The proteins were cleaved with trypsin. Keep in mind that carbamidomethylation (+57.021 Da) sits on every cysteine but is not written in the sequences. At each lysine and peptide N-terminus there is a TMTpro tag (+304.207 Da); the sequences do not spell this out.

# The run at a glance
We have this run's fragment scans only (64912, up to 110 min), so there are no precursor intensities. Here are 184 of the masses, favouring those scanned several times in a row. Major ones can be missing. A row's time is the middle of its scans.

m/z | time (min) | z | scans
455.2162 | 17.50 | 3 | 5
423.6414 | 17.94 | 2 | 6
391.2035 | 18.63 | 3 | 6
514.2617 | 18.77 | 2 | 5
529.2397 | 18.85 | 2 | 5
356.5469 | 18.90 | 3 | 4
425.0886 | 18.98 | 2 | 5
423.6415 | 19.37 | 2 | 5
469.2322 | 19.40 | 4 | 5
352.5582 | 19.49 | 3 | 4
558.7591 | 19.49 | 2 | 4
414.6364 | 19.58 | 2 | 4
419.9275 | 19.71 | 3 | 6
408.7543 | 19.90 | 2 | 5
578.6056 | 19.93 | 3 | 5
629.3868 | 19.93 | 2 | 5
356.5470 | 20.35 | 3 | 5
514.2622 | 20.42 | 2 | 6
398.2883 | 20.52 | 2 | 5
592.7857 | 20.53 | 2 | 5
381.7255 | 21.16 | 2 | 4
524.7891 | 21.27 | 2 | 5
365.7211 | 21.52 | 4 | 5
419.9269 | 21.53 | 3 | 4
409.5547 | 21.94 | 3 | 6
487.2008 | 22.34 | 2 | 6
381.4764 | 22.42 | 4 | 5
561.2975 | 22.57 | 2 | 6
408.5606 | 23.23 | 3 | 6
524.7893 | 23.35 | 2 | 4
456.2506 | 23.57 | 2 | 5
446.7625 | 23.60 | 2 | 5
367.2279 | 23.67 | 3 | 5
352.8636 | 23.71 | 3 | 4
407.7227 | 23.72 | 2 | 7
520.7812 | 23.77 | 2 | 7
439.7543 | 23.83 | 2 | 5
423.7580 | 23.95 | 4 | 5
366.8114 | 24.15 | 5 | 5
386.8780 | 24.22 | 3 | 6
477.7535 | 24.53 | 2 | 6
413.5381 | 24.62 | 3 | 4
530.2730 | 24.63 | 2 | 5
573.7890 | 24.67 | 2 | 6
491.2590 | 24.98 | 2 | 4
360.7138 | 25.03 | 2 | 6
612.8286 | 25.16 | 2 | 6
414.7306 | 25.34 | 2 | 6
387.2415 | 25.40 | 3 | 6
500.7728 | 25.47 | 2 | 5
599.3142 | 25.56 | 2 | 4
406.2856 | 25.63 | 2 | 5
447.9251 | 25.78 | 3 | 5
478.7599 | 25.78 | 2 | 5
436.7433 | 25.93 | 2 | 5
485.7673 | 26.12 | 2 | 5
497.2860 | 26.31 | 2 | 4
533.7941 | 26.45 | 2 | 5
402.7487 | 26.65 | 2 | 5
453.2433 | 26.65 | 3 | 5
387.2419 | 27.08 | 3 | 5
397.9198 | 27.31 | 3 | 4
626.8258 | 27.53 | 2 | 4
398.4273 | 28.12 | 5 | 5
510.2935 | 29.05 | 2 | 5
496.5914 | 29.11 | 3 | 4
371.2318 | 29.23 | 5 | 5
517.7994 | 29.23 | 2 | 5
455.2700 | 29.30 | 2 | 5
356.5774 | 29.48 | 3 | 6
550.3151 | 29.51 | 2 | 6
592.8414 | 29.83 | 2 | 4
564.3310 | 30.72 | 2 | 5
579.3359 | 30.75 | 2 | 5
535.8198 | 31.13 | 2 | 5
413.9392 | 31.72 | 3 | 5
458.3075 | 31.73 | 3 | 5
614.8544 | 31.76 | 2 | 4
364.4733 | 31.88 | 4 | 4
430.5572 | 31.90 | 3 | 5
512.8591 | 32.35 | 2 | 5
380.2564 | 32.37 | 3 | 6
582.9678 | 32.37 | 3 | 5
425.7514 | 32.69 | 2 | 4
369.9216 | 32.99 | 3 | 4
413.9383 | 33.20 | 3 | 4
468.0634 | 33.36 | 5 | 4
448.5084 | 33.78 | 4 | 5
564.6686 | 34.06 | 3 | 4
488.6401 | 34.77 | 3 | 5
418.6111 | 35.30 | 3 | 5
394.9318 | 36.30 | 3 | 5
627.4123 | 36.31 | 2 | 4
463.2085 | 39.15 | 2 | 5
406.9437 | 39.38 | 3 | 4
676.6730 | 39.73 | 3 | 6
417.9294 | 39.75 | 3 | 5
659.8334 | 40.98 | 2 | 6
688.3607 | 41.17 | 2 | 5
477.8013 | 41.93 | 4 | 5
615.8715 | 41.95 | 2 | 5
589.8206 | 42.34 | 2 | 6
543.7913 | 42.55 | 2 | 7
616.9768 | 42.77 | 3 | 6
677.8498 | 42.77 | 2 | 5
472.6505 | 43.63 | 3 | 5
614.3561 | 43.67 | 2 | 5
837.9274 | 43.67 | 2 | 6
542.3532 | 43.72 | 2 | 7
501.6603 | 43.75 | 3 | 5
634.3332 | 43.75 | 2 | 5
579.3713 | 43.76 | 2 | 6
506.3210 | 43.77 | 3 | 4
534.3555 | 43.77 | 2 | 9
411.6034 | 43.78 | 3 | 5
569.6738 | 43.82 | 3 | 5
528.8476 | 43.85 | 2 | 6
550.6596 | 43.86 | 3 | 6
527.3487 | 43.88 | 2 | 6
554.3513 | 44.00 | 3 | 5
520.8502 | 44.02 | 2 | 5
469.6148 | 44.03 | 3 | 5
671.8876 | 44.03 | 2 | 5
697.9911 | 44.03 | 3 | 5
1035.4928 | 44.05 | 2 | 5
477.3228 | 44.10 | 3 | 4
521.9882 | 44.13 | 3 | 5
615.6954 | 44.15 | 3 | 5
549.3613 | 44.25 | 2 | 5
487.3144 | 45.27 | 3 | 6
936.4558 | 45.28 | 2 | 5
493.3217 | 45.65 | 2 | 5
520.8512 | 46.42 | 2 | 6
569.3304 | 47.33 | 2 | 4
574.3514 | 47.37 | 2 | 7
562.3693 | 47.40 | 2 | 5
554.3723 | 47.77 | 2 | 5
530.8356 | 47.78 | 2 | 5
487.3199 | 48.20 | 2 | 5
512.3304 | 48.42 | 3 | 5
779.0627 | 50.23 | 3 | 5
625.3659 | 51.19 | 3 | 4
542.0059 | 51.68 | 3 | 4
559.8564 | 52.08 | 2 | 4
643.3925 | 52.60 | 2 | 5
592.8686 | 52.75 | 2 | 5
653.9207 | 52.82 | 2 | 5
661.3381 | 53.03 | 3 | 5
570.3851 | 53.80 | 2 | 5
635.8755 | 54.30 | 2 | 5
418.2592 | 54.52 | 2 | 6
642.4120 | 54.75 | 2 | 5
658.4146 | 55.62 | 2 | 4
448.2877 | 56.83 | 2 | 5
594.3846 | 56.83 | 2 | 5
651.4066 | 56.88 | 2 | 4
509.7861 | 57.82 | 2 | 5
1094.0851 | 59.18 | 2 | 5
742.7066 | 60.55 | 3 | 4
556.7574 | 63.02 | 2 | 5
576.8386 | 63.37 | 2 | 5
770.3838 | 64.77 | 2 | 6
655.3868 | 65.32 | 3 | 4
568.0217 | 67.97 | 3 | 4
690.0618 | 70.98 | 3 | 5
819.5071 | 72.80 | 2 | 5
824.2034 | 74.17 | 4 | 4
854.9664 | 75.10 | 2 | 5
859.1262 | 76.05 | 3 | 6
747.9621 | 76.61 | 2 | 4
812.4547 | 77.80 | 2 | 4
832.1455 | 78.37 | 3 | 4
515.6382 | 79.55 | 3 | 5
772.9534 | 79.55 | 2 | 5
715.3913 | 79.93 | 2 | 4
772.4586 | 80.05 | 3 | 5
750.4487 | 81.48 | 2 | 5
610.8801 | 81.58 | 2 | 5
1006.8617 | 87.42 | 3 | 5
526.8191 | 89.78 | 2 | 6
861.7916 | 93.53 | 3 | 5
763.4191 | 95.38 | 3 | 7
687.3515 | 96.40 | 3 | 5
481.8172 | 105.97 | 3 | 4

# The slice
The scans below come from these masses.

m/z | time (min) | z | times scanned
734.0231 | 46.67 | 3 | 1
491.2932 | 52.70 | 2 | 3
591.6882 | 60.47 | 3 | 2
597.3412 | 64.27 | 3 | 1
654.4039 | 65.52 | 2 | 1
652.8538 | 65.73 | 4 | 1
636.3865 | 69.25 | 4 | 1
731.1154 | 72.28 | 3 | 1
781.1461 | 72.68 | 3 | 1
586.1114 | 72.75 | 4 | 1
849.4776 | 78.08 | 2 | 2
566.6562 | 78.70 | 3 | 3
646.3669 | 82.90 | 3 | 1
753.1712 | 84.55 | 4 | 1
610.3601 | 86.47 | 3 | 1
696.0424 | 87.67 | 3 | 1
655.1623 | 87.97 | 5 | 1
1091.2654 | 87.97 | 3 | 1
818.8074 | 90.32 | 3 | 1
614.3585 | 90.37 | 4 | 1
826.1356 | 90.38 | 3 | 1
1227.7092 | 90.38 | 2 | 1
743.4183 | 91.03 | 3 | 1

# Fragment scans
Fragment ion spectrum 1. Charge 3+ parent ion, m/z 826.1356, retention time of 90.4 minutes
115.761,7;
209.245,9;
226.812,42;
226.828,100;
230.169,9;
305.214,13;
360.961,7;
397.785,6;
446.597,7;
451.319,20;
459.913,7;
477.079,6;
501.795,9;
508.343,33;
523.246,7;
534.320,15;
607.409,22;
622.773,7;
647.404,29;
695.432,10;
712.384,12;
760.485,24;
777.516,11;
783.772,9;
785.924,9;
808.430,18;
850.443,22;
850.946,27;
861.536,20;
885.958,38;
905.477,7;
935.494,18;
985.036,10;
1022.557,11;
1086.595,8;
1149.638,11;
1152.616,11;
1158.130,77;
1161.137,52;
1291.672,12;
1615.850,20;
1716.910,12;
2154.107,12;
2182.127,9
Peptide: GATLLTPNLSEFEAVVGK and a sodium ion in place of a proton (+21.982 Da), position not fixed by the fragments
Match confidence: 90%
Identified fragments: 305.214 = tag ion, 451.319 = y1, 508.343 = y2, 534.320 = b3, 607.409 = y3, 647.404 = b4, 760.485 = b5, 777.516 = y5, 808.430 = y12^2, 850.443 = y13-17^2, 850.946 = y13-17^2 isotope, 861.536 = b6, 1022.557 = y16^2, 1291.672 = y9, 1615.850 = y12, 1716.910 = y13

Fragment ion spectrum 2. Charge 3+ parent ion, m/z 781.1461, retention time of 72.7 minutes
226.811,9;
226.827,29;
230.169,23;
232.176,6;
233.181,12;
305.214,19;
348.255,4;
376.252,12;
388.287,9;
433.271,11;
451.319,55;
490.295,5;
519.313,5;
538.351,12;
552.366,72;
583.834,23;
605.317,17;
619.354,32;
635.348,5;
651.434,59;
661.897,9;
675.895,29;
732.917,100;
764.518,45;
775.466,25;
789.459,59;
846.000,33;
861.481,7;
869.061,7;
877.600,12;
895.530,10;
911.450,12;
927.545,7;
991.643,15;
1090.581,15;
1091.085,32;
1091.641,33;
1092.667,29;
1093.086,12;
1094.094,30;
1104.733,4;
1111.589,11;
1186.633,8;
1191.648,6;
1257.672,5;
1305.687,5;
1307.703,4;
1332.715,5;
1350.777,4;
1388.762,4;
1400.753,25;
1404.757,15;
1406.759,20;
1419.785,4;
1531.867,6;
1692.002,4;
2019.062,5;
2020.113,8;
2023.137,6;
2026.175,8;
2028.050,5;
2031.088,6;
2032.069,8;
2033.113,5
Peptide: GQDKEALNILVTK
Match confidence: 99%
Identified fragments: 305.214 = tag ion, 451.319 = y1, 490.295 = b2, 519.313 = b4^2, 552.366 = y2, 583.834 = b5^2, 605.317 = b3, 619.354 = b6^2, 651.434 = y3, 675.895 = b7^2, 732.917 = b8^2, 764.518 = y4, 775.466 = precursor-17^3, 789.459 = b9^2, 846.000 = b10^2, 869.061 = y10^2, 877.600 = y5, 895.530 = b11^2, 991.643 = y6, 1104.733 = y7, 1350.777 = b7

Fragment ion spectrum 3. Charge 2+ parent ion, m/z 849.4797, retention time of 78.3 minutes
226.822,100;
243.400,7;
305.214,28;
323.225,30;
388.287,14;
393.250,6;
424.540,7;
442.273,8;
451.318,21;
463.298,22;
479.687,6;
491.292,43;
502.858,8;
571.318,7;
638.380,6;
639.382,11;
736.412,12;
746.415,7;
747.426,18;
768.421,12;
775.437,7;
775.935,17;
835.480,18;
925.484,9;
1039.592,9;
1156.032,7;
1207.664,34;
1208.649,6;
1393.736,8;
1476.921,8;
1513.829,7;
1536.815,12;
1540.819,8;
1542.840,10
Peptide: WPASAIEGMK
Match confidence: 99%
Identified fragments: 305.214 = tag ion, 451.318 = y1, 463.298 = a1, 491.292 = b1, 639.382 = y3, 746.415 = b4, 768.421 = y4, 1207.664 = y9

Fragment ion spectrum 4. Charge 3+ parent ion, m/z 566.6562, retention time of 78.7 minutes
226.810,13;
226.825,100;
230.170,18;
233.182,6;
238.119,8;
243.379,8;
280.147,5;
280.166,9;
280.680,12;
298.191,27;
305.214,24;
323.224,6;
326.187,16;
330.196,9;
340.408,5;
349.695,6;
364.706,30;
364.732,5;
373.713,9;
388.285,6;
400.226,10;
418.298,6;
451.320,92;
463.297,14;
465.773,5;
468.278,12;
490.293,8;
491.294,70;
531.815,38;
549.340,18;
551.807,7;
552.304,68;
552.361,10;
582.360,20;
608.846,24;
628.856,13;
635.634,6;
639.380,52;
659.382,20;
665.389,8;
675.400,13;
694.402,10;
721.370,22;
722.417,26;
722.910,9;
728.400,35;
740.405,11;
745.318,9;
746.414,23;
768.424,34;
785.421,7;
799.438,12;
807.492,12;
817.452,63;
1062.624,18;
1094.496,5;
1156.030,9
Same neutral mass as scan 3, in a different charge state and at about the same time. Recurring here: that scan's b1, b4, y1, y3 and y4.
Peptide: WPASAIEGMK
Match confidence: 99%
Identified fragments: 305.214 = tag ion, 451.320 = y1, 463.297 = a1, 491.294 = b1, 582.360 = y2, 639.380 = y3, 659.382 = b3, 728.400 = b4-18, 746.414 = b4, 768.424 = y4, 799.438 = b5-18, 817.452 = b5

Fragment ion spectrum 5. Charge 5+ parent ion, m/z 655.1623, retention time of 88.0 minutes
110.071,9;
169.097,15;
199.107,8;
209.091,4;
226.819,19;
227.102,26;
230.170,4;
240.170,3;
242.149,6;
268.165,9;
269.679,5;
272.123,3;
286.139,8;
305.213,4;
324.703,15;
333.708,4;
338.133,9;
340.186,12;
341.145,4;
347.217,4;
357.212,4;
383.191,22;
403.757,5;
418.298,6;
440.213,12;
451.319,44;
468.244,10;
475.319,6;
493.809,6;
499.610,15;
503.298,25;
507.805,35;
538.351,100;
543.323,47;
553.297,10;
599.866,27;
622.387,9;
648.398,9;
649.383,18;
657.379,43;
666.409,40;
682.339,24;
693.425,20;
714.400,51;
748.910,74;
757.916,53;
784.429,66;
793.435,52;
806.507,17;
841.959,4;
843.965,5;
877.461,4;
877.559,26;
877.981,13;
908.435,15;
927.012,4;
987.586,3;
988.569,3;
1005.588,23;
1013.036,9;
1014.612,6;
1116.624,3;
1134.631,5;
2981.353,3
Peptide: LGFAIAHALDNSAPAVDGIEPELQSK
Match confidence: 99%
Identified fragments: 110.071 = H immonium, 169.097 = AP internal, 199.107 = EP-28 internal, 209.091 = EP-18 internal, 227.102 = EP internal, 242.149 = LQ internal, 268.165 = PAV internal, 269.679 = y2^2, 272.123 = VDG internal, 286.139 = AVD internal, 305.213 = tag ion, 324.703 = y3-18^2, 333.708 = y3^2, 340.186 = IEP internal, 383.191 = PAVD internal, 418.298 = b1, 440.213 = PAVDG internal, 451.319 = y1, 468.244 = PELQ internal, 475.319 = b2, 503.298 = y6^2, 507.805 = b7^2, 538.351 = y2, 543.323 = b8^2, 553.297 = PAVDGI internal, 599.866 = b9^2, 622.387 = b3, 648.398 = y3-18, 649.383 = y3-17, 657.379 = b10^2, 666.409 = y3, 693.425 = b4, 714.400 = b11^2, 748.910 = b12-18^2, 757.916 = b12^2, 784.429 = b13-18^2, 793.435 = b13^2, 806.507 = b5, 841.959 = b14^2, 843.965 = y13^2, 927.012 = b16^2, 987.586 = y6-18, 988.569 = y6-17, 1005.588 = y6, 1013.036 = b18^2, 1014.612 = b7, 1116.624 = y7-18, 1134.631 = y7

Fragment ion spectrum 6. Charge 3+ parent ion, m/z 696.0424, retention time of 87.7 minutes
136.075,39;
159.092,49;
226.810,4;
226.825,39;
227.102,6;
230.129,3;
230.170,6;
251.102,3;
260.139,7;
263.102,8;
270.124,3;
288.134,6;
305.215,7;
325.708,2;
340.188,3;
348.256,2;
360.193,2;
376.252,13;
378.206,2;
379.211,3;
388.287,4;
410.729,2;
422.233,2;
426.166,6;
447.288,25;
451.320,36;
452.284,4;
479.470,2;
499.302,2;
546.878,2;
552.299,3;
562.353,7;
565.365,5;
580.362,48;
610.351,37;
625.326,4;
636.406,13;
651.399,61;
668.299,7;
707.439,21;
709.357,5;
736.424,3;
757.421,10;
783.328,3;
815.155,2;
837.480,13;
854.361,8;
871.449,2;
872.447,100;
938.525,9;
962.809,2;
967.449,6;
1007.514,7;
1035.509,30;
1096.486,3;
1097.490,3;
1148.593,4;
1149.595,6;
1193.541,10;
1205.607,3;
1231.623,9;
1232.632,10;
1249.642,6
Peptide: AAYFDYLTWAEK
Match confidence: 99%
Identified fragments: 136.075 = Y immonium, 159.092 = W immonium, 260.139 = TW-28 internal, 263.102 = FD internal, 270.124 = TW-18 internal, 288.134 = TW internal, 305.215 = tag ion, 348.256 = a1, 376.252 = b1, 410.729 = y4-17^2, 426.166 = YFD internal, 447.288 = b2, 451.320 = y1, 562.353 = y2-18, 580.362 = y2, 610.351 = b3, 651.399 = y3, 757.421 = b4, 837.480 = y4, 872.447 = b5, 938.525 = y5, 1007.514 = a6, 1035.509 = b6, 1148.593 = b7, 1149.595 = b7 isotope, 1231.623 = b8-18, 1232.632 = b8-18 isotope, 1249.642 = b8
Further peaks fit a co-eluting peptide: FLAAWPEIADNYSER, 3+, precursor 696.02. Ions: 565.365 = b2, 636.406 = b3, 668.299 = y5, 707.439 = b4, 783.328 = y6, 854.361 = y7, 967.449 = y8, 1096.486 = y9, 1193.541 = y10

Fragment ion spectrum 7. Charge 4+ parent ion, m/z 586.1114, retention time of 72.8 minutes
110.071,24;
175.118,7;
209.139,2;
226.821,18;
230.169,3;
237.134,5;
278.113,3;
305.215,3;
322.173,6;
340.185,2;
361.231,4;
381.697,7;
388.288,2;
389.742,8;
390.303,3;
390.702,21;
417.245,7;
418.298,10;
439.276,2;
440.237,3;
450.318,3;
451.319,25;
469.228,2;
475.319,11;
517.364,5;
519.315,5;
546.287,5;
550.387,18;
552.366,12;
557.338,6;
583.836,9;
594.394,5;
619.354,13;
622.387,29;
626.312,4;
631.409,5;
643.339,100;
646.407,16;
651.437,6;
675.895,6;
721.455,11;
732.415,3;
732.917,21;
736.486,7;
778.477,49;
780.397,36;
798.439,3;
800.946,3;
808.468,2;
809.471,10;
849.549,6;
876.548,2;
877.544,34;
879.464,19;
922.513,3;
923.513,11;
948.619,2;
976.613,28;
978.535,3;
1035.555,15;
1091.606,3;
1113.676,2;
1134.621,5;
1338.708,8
The same neutral mass as scan 2, in a different charge state and at about the same time. The peaks in common include scan 2's b4^2, b5^2, b6^2, b7^2, b8^2, y1, y2 and y3.
Peptide: GQDKEALNILVTK
Match confidence: 90%
Identified fragments: 305.215 = tag ion, 451.319 = y1, 519.315 = b4^2, 552.366 = y2, 583.836 = b5^2, 619.354 = b6^2, 651.437 = y3, 675.895 = b7^2, 732.917 = b8^2
Further peaks fit a co-eluting peptide: IGFVGVVHPELER, 3+, precursor 586.01. Ions: 175.118 = y1, 417.245 = y3, 475.319 = b2, 546.287 = y4, 622.387 = b3, 643.339 = y5, 721.455 = b4, 778.477 = b5, 780.397 = y6, 877.544 = b6, 879.464 = y7, 976.613 = b7, 978.535 = y8, 1035.555 = y9, 1113.676 = b8, 1134.621 = y10, 1338.708 = y12

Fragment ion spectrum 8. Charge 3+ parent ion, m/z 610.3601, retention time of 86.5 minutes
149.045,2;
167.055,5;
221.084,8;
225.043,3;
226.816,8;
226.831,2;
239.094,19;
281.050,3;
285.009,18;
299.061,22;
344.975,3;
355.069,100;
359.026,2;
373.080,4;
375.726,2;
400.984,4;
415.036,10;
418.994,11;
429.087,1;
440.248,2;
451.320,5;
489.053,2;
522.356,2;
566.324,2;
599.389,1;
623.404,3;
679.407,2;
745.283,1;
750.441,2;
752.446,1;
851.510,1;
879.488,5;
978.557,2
Peptide: W(+3.99)ALAEVVETAK
Match confidence: 40%
Identified fragments: 451.320 = y1, 522.356 = y2, 566.324 = b2, 623.404 = y3, 679.407 = b3, 750.441 = b4, 752.446 = y4, 851.510 = y5, 879.488 = b5, 978.557 = b6

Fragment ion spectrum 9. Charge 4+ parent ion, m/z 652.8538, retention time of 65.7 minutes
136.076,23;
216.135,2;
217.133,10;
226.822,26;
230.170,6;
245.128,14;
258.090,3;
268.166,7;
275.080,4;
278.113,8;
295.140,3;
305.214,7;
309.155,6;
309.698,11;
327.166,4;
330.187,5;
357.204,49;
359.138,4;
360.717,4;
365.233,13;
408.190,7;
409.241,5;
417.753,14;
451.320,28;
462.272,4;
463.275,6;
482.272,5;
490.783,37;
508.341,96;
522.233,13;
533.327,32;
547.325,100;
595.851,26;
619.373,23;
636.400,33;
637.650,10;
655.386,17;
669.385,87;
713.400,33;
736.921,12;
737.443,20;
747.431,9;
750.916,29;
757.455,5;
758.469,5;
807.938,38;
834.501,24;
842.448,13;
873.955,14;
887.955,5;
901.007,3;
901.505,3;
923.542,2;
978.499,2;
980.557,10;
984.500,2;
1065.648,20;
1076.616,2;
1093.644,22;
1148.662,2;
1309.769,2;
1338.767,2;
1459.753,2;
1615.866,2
Peptide: RHDPLGIPFYNCPTQGK
Match confidence: 99%
Identified fragments: 136.076 = Y immonium, 217.133 = PF-28 internal, 245.128 = PF internal, 258.090 = CP internal, 268.166 = PLG internal, 275.080 = NC internal, 278.113 = YN internal, 305.214 = tag ion, 309.155 = PTQ-18 internal, 327.166 = PTQ internal, 357.204 = b3^2, 359.138 = CPT internal, 360.717 = y4-17^2, 408.190 = PFY internal, 409.241 = y5-17^2, 417.753 = y5^2, 451.320 = y1, 462.272 = b5^2, 482.272 = b6-17^2, 490.783 = b6^2, 508.341 = y2, 522.233 = PFYN internal, 547.325 = b7^2, 595.851 = b8^2, 619.373 = y3-17, 636.400 = y3, 669.385 = b9^2, 713.400 = b3, 737.443 = y4, 750.916 = b10^2, 807.938 = b11^2, 834.501 = y5, 887.955 = b12^2, 923.542 = b5, 978.499 = b14-17^2, 980.557 = b6, 1065.648 = a7, 1076.616 = b7-17, 1093.644 = b7

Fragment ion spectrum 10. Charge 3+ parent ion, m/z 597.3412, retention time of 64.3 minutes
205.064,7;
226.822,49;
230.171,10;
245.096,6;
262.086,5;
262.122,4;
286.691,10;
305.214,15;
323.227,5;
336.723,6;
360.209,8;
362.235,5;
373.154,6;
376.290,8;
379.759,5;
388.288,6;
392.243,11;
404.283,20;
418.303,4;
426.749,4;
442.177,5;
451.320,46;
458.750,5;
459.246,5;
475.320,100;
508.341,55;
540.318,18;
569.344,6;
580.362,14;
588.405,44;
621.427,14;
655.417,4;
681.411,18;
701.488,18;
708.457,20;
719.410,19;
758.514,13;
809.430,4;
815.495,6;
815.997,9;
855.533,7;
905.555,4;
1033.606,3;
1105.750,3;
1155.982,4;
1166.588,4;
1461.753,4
Peptide: GLLIGM(+15.99)GM(+15.99)TEK
Match confidence: 99%
Identified fragments: 205.064 = GM(+15.99) internal, 262.086 = GM(+15.99)G internal, 305.214 = tag ion, 362.235 = b1, 451.320 = y1, 475.320 = b2, 580.362 = y2, 588.405 = b3, 681.411 = y3, 701.488 = b4, 758.514 = b5

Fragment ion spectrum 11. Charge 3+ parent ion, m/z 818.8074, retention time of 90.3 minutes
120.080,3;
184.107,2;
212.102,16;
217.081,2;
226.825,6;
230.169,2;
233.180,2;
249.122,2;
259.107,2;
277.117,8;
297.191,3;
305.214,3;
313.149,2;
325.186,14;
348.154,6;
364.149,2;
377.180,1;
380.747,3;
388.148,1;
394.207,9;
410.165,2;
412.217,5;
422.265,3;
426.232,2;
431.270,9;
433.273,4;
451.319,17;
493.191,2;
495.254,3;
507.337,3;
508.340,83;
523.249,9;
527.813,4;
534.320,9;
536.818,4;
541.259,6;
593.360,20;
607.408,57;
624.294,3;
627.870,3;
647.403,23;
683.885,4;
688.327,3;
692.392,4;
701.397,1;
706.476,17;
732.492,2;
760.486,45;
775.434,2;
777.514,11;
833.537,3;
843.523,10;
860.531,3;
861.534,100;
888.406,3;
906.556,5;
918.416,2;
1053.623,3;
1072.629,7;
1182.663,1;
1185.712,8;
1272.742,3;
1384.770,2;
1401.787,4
Compared with scan 1, the neutral mass is about 21.98 Da lighter. The peaks in common include scan 1's b3, b4, b5, b6, y1, y2, y3 and y5.
Peptide: GATLLTPNLSEFEAVVGK
Match confidence: 99%
Identified fragments: 120.080 = F immonium, 184.107 = PN-28 internal, 212.102 = PN internal, 217.081 = SE internal, 249.122 = EF-28 internal, 259.107 = EF-18 internal, 277.117 = EF internal, 305.214 = tag ion, 313.149 = TPN internal, 325.186 = PNL internal, 348.154 = FEA internal, 364.149 = SEF internal, 380.747 = y5-17^2, 412.217 = PNLS internal, 426.232 = LTPN internal, 433.273 = b2, 451.319 = y1, 493.191 = SEFE internal, 508.340 = y2, 534.320 = b3, 541.259 = PNLSE internal, 607.408 = y3, 647.403 = b4, 688.327 = PNLSEF internal, 706.476 = y4, 732.492 = a5, 760.486 = b5, 777.514 = y5, 833.537 = a6, 843.523 = b6-18, 861.534 = b6, 906.556 = y6, 1053.623 = y7, 1072.629 = b8, 1182.663 = y8, 1185.712 = b9, 1272.742 = b10, 1384.770 = b11-17, 1401.787 = b11

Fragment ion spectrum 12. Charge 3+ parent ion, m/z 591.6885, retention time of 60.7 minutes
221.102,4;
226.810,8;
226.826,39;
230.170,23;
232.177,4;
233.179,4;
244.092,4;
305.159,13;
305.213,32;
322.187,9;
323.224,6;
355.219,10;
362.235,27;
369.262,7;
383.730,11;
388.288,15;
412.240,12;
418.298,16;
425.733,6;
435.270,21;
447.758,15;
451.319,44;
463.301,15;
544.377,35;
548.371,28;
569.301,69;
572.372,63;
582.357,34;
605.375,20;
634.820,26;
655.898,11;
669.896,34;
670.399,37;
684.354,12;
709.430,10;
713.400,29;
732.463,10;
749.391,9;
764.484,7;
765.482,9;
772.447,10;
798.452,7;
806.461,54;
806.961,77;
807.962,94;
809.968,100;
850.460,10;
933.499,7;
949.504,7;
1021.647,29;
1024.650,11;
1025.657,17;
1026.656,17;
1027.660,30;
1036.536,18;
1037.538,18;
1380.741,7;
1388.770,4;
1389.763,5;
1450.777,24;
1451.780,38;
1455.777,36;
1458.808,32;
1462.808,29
Peptide: KSTVANEIFR
Match confidence: 90%
Identified fragments: 305.159 = y2-17, 305.213 = tag ion, 322.187 = y2, 369.262 = b1^2, 435.270 = y3, 463.301 = b3^2, 605.375 = b6^2, 669.896 = b7^2, 670.399 = b7^2 isotope, 749.391 = y6, 949.504 = y8, 1036.536 = y9, 1037.538 = y9 isotope

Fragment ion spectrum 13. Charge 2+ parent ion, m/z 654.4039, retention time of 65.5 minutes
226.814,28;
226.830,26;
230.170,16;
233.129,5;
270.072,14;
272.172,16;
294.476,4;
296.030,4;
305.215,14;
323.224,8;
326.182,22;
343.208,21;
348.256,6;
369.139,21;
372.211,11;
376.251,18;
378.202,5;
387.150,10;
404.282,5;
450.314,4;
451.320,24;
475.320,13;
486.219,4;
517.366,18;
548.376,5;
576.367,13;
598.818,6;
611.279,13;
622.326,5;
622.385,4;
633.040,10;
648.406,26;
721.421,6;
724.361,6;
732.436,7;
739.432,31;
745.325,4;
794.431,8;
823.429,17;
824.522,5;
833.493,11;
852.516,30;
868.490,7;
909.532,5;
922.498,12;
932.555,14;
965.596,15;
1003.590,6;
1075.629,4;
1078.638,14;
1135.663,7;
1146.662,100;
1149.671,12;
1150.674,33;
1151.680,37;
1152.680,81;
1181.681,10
Peptide: AVTYIIPAR
Match confidence: 99%
Identified fragments: 305.215 = tag ion, 326.182 = y3-17, 343.208 = y3, 348.256 = a1, 376.251 = b1, 378.202 = TYI internal, 475.320 = b2, 548.376 = a3, 576.367 = b3, 721.421 = b4-18, 732.436 = y6, 739.432 = b4, 824.522 = a5, 833.493 = y7, 852.516 = b5, 932.555 = y8, 965.596 = b6

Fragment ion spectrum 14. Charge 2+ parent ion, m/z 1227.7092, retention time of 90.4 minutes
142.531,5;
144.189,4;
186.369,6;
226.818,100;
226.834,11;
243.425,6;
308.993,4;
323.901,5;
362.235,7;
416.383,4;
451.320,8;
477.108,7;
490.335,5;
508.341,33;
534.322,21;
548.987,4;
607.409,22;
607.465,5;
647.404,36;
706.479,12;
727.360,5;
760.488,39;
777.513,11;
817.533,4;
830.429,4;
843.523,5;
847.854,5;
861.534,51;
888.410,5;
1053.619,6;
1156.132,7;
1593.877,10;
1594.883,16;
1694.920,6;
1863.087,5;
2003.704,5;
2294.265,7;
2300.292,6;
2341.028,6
The same neutral mass as scan 11, in a different charge state and at about the same time. The peaks in common include that scan's b5, b6, y1, y2, y3, y4, y5 and y7.
Peptide: GATLLTPNLSEFEAVVGK
Match confidence: 99%
Identified fragments: 362.235 = b1, 451.320 = y1, 508.341 = y2, 534.322 = b3, 607.409 = y3, 647.404 = b4, 706.479 = y4, 760.488 = b5, 777.513 = y5, 843.523 = b6-18, 861.534 = b6, 1053.619 = y7, 1593.877 = y12, 1594.883 = y12 isotope, 1694.920 = y13

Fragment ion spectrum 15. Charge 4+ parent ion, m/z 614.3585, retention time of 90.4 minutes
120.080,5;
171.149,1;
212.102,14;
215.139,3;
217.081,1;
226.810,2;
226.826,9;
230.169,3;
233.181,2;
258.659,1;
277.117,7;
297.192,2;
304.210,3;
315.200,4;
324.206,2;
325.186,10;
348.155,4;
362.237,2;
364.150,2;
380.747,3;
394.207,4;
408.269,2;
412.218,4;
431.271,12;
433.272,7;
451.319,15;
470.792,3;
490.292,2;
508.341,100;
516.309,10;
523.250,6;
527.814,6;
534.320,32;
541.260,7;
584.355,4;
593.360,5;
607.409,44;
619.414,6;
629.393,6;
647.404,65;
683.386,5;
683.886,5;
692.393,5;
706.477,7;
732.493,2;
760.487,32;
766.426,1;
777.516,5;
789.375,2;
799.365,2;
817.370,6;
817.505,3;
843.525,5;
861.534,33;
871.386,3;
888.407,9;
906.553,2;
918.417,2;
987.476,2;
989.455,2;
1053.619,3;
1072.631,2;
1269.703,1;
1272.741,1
The same neutral mass as scan 14, in a different charge state and at about the same time. The peaks in common include scan 14's b5, b6, y1, y2, y3, y4, y5 and y7.
Peptide: GATLLTPNLSEFEAVVGK
Match confidence: 99%
Identified fragments: 120.080 = F immonium, 212.102 = PN internal, 215.139 = TL internal, 217.081 = SE internal, 277.117 = EF internal, 304.210 = y3^2, 325.186 = PNL internal, 348.155 = FEA internal, 362.237 = b1, 364.150 = SEF internal, 380.747 = y5-17^2, 412.218 = PNLS internal, 433.272 = b2, 451.319 = y1, 508.341 = y2, 516.309 = b3-18, 534.320 = b3, 541.260 = PNLSE internal, 607.409 = y3, 629.393 = b4-18, 647.404 = b4, 683.386 = y10-17^2, 683.886 = y10-17^2 isotope, 706.477 = y4, 732.493 = a5, 760.487 = b5, 777.516 = y5, 843.525 = b6-18, 861.534 = b6, 906.553 = y6, 1053.619 = y7, 1072.631 = b8, 1269.703 = y9, 1272.741 = b10

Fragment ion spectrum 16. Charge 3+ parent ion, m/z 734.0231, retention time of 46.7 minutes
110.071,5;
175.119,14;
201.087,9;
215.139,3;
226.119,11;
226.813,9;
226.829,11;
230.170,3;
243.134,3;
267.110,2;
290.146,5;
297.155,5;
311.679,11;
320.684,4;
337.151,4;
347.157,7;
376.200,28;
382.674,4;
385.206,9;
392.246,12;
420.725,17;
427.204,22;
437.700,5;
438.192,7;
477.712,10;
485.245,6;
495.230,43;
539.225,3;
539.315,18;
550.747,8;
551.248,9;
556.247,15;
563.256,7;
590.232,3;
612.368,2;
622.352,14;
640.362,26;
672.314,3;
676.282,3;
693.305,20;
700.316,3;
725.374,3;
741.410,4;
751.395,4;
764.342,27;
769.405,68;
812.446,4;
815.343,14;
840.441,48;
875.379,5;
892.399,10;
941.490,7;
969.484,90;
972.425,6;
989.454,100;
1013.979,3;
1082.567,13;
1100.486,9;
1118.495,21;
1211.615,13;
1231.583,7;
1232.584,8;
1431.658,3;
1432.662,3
Peptide: SFTEAEIEPQAHEHDR
Match confidence: 99%
Identified fragments: 110.071 = H immonium, 175.119 = y1, 201.087 = EA internal, 215.139 = EI-28 internal, 226.119 = PQ internal, 243.134 = EI internal, 267.110 = HE internal, 290.146 = y2, 297.155 = PQA internal, 347.157 = y5^2, 382.674 = y6^2, 392.246 = b1, 427.204 = y3, 437.700 = y7-18^2, 438.192 = y7-17^2, 495.230 = y8^2, 539.225 = y4-17, 539.315 = b2, 550.747 = y9-18^2, 551.248 = y9-18^2 isotope, 556.247 = y4, 563.256 = PQAHE internal, 612.368 = a3, 622.352 = b3-18, 640.362 = b3, 676.282 = y5-17, 693.305 = y5, 700.316 = PQAHEH internal, 741.410 = a4, 751.395 = b4-18, 764.342 = y6, 769.405 = b4, 812.446 = a5, 840.441 = b5, 875.379 = y7-17, 892.399 = y7, 941.490 = a6, 969.484 = b6, 972.425 = y8-17, 989.454 = y8, 1082.567 = b7, 1100.486 = y9-18, 1118.495 = y9, 1211.615 = b8, 1231.583 = y10, 1232.584 = y10 isotope, 1431.658 = y12, 1432.662 = y12 isotope

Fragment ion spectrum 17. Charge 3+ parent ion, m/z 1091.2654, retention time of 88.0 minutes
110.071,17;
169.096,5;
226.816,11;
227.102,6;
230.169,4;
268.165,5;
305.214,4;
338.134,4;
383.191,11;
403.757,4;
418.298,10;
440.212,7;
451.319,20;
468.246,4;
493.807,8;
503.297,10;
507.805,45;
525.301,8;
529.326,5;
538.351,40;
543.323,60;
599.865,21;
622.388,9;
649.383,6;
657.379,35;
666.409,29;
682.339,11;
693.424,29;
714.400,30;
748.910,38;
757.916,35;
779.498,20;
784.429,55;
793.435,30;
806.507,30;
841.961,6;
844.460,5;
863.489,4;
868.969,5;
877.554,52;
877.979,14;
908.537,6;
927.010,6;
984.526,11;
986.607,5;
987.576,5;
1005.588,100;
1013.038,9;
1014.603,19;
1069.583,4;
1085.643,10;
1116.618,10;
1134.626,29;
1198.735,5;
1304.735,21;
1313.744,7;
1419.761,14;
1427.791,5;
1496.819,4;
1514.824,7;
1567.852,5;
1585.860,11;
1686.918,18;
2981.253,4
Same neutral mass as scan 5, in a different charge state and at about the same time. Shared peaks include that scan's b16^2, b18^2, y1, y2, y3, y6, y6^2 and y7.
Peptide: LGFAIAHALDNSAPAVDGIEPELQSK
Match confidence: 99%
Identified fragments: 110.071 = H immonium, 169.096 = AP internal, 227.102 = EP internal, 268.165 = PAV internal, 305.214 = tag ion, 383.191 = PAVD internal, 418.298 = b1, 440.212 = PAVDG internal, 451.319 = y1, 468.246 = PELQ internal, 503.297 = y6^2, 507.805 = b7^2, 538.351 = y2, 543.323 = b8^2, 599.865 = b9^2, 622.388 = b3, 649.383 = y3-17, 657.379 = b10^2, 666.409 = y3, 693.424 = b4, 714.400 = b11^2, 748.910 = b12-18^2, 757.916 = b12^2, 779.498 = y4, 784.429 = b13-18^2, 793.435 = b13^2, 806.507 = b5, 841.961 = b14^2, 868.969 = b15-17^2, 908.537 = y5, 927.010 = b16^2, 984.526 = b17^2, 986.607 = a7, 987.576 = y6-18, 1005.588 = y6, 1013.038 = b18^2, 1014.603 = b7, 1069.583 = b19^2, 1085.643 = b8, 1116.618 = y7-18, 1134.626 = y7, 1304.735 = y9, 1313.744 = b10, 1419.761 = y10, 1427.791 = b11, 1496.819 = b12-18, 1514.824 = b12, 1567.852 = b13-18, 1585.860 = b13, 1686.918 = y13

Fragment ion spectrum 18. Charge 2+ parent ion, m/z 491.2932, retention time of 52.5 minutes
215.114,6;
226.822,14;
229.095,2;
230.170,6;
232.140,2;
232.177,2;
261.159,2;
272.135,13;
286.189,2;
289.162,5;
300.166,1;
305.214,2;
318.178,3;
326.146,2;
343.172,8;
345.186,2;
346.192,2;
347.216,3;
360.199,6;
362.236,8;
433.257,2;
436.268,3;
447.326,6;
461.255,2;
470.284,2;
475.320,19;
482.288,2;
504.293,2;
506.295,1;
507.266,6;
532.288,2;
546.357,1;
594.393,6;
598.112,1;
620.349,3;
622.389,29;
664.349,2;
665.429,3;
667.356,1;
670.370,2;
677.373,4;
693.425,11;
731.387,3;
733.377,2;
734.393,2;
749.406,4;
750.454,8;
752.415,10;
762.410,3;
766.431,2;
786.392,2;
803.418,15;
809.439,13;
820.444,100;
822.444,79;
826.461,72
Peptide: GLFAGGR
Match confidence: 99%
Identified fragments: 215.114 = y2-17, 232.140 = y2, 272.135 = y3-17, 289.162 = y3, 305.214 = tag ion, 343.172 = y4-17, 360.199 = y4, 362.236 = b1, 447.326 = a2, 475.320 = b2, 482.288 = precursor-18^2, 507.266 = y5, 594.393 = a3, 620.349 = y6, 622.389 = b3, 665.429 = a4, 693.425 = b4

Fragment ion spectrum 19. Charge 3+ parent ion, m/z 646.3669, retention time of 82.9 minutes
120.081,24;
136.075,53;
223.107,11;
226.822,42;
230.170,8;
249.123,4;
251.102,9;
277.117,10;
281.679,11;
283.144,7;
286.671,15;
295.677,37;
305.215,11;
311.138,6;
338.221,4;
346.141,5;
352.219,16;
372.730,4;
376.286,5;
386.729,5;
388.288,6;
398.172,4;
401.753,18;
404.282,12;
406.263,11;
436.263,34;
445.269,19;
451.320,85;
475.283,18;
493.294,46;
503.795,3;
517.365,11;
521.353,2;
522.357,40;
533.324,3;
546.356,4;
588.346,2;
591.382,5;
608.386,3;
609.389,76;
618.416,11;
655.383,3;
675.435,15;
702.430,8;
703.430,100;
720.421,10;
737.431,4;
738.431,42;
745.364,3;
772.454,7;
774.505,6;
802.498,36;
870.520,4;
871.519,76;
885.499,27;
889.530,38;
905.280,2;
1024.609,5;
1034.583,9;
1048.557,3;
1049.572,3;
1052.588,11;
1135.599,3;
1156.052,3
Peptide: TSPIVSYFESAK
Match confidence: 99%
Identified fragments: 120.081 = F immonium, 136.075 = Y immonium, 223.107 = SY-28 internal, 249.123 = FE-28 internal, 251.102 = SY internal, 277.117 = FE internal, 283.144 = YF-28 internal, 305.215 = tag ion, 311.138 = YF internal, 398.172 = SYF internal, 406.263 = b1, 451.320 = y1, 475.283 = b2-18, 493.294 = b2, 522.357 = y2, 591.382 = y3-18, 609.389 = y3, 675.435 = a4, 703.430 = b4, 720.421 = y4-18, 738.431 = y4, 774.505 = a5, 802.498 = b5, 871.519 = b6-18, 885.499 = y5, 889.530 = b6, 1034.583 = b7-18, 1048.557 = y6, 1052.588 = b7, 1135.599 = y7

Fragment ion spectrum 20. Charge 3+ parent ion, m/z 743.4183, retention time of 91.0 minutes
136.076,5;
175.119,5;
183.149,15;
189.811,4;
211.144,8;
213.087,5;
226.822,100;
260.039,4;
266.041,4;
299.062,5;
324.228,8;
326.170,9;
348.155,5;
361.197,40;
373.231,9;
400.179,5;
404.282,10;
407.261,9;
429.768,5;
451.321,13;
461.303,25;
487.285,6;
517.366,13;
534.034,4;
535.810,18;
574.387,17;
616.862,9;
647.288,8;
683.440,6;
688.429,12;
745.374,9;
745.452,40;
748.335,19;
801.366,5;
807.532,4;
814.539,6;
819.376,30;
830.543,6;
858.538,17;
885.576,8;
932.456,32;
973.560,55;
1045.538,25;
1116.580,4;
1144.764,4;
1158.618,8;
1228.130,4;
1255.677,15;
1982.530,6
Peptide: GVLNGIDPILIATGNDWR
Match confidence: 99%
Identified fragments: 175.119 = y1, 183.149 = PI-28 internal, 211.144 = PI internal, 213.087 = DP internal, 324.228 = PIL internal, 326.170 = IDP internal, 361.197 = y2, 400.179 = NGID internal, 461.303 = b2, 574.387 = b3, 647.288 = y5, 688.429 = b4, 745.452 = b5, 748.335 = y6, 801.366 = y7-18, 819.376 = y7, 830.543 = a6, 858.538 = b6, 932.456 = y8, 973.560 = b7, 1045.538 = y9, 1158.618 = y10, 1255.677 = y11

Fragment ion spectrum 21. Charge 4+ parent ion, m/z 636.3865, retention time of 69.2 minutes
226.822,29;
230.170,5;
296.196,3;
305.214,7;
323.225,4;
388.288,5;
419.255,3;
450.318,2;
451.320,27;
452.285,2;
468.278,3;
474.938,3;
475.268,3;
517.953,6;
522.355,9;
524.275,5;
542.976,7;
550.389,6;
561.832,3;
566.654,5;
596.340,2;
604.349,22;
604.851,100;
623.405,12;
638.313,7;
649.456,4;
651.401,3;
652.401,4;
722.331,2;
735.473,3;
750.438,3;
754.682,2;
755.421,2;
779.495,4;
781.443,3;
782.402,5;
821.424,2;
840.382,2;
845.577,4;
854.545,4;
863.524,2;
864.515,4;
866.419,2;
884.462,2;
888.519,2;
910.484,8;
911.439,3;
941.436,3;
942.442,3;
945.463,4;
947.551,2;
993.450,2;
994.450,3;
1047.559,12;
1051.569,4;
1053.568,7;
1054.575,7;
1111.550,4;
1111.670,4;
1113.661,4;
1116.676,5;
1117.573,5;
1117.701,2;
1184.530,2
Peptide: YLAEEHFKAPVVVK
Match confidence: 99%
Identified fragments: 296.196 = PVV internal, 305.214 = tag ion, 451.320 = y1, 468.278 = b1, 524.275 = b6^2, 542.976 = b8^3, 550.389 = y2, 566.654 = b9^3, 649.456 = y3, 652.401 = b3, 781.443 = b4, 845.577 = y5, 910.484 = b5

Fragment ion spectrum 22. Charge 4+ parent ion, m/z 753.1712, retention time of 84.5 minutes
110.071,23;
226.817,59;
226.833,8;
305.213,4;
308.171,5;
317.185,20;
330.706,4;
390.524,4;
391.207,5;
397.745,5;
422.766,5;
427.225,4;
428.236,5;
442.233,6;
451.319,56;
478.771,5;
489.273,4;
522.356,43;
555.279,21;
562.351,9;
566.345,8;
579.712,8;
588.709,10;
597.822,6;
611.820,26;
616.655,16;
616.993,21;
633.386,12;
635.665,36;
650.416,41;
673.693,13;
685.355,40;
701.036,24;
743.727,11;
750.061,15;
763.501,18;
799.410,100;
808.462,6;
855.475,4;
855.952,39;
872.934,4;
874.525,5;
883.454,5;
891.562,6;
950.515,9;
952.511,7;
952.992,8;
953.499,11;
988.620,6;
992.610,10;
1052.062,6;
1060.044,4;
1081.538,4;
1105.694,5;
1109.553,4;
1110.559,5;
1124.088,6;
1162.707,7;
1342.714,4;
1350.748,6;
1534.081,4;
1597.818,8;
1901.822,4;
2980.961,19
Peptide: RGDYSPELFLDLHGLTQLQAK
Match confidence: 99%
Identified fragments: 110.071 = H immonium, 305.213 = tag ion, 308.171 = LHG internal, 317.185 = b3^2, 442.233 = b5^2, 451.319 = y1, 489.273 = LFLD internal, 522.356 = y2, 555.279 = b7^2, 611.820 = b8^2, 616.655 = b13^3, 616.993 = b13^3 isotope, 633.386 = y3-17, 635.665 = b14^3, 650.416 = y3, 685.355 = b9^2, 763.501 = y4, 799.410 = b11^2, 855.952 = b12^2, 874.525 = y5-17, 883.454 = b5, 891.562 = y5, 952.992 = b14^2, 953.499 = b14^2 isotope, 992.610 = y6, 1060.044 = b16^2, 1105.694 = y7, 1109.553 = b7, 1110.559 = b7 isotope, 1124.088 = b17^2, 1162.707 = y8, 1597.818 = b11

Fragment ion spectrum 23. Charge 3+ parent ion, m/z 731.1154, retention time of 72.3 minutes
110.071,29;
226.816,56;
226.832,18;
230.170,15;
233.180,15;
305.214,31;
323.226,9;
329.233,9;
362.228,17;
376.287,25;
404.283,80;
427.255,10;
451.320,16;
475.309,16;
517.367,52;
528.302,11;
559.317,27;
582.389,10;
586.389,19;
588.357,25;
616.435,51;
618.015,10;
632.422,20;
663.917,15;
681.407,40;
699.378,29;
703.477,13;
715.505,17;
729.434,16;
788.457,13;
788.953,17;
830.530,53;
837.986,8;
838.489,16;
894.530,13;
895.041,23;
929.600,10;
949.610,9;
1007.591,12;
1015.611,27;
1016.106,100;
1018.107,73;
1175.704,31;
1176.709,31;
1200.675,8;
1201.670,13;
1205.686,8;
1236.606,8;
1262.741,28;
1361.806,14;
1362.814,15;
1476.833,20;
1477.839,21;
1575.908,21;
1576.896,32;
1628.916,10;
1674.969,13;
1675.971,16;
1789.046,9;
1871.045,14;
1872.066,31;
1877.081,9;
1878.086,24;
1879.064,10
Peptide: VLVVDVSPETQLKR
Match confidence: 99%
Identified fragments: 305.214 = tag ion, 376.287 = a1, 404.283 = b1, 427.255 = LVVD internal, 475.309 = y5^2, 517.367 = b2, 588.357 = y7^2, 616.435 = b3, 681.407 = y9^2, 703.477 = y3-17, 715.505 = b4, 788.457 = y11^2, 788.953 = y11^2 isotope, 830.530 = b5, 837.986 = y12^2, 838.489 = y12^2 isotope, 894.530 = y13^2, 929.600 = b6, 949.610 = y5, 1175.704 = y7, 1176.709 = y7 isotope, 1262.741 = y8, 1361.806 = y9, 1362.814 = y9 isotope, 1476.833 = y10, 1477.839 = y10 isotope, 1575.908 = y11, 1674.969 = y12, 1675.971 = y12 isotope

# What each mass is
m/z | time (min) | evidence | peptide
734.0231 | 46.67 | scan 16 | SFTEAEIEPQAHEHDR
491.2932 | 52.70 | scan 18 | GLFAGGR
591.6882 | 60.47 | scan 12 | KSTVANEIFR
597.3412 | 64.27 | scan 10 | GLLIGM(+15.99)GM(+15.99)TEK
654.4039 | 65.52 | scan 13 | AVTYIIPAR
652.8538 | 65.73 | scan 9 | RHDPLGIPFYNCPTQGK
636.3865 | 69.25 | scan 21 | YLAEEHFKAPVVVK
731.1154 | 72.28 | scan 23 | VLVVDVSPETQLKR
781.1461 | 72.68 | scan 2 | GQDKEALNILVTK
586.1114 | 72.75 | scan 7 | GQDKEALNILVTK
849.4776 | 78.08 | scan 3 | WPASAIEGMK
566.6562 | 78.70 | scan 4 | WPASAIEGMK
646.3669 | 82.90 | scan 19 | TSPIVSYFESAK
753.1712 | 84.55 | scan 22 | RGDYSPELFLDLHGLTQLQAK
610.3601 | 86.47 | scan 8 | W(+3.99)ALAEVVETAK (only a guess)
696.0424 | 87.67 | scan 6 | AAYFDYLTWAEK
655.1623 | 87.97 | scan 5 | LGFAIAHALDNSAPAVDGIEPELQSK
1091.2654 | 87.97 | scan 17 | LGFAIAHALDNSAPAVDGIEPELQSK
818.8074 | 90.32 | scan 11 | GATLLTPNLSEFEAVVGK
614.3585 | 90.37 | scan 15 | GATLLTPNLSEFEAVVGK
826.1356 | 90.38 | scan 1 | GATLLTPNLSEFEAVVGK, carrying a sodium ion in place of a proton (+21.982 Da) at an undetermined site
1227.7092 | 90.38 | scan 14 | GATLLTPNLSEFEAVVGK
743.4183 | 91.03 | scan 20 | GVLNGIDPILIATGNDWR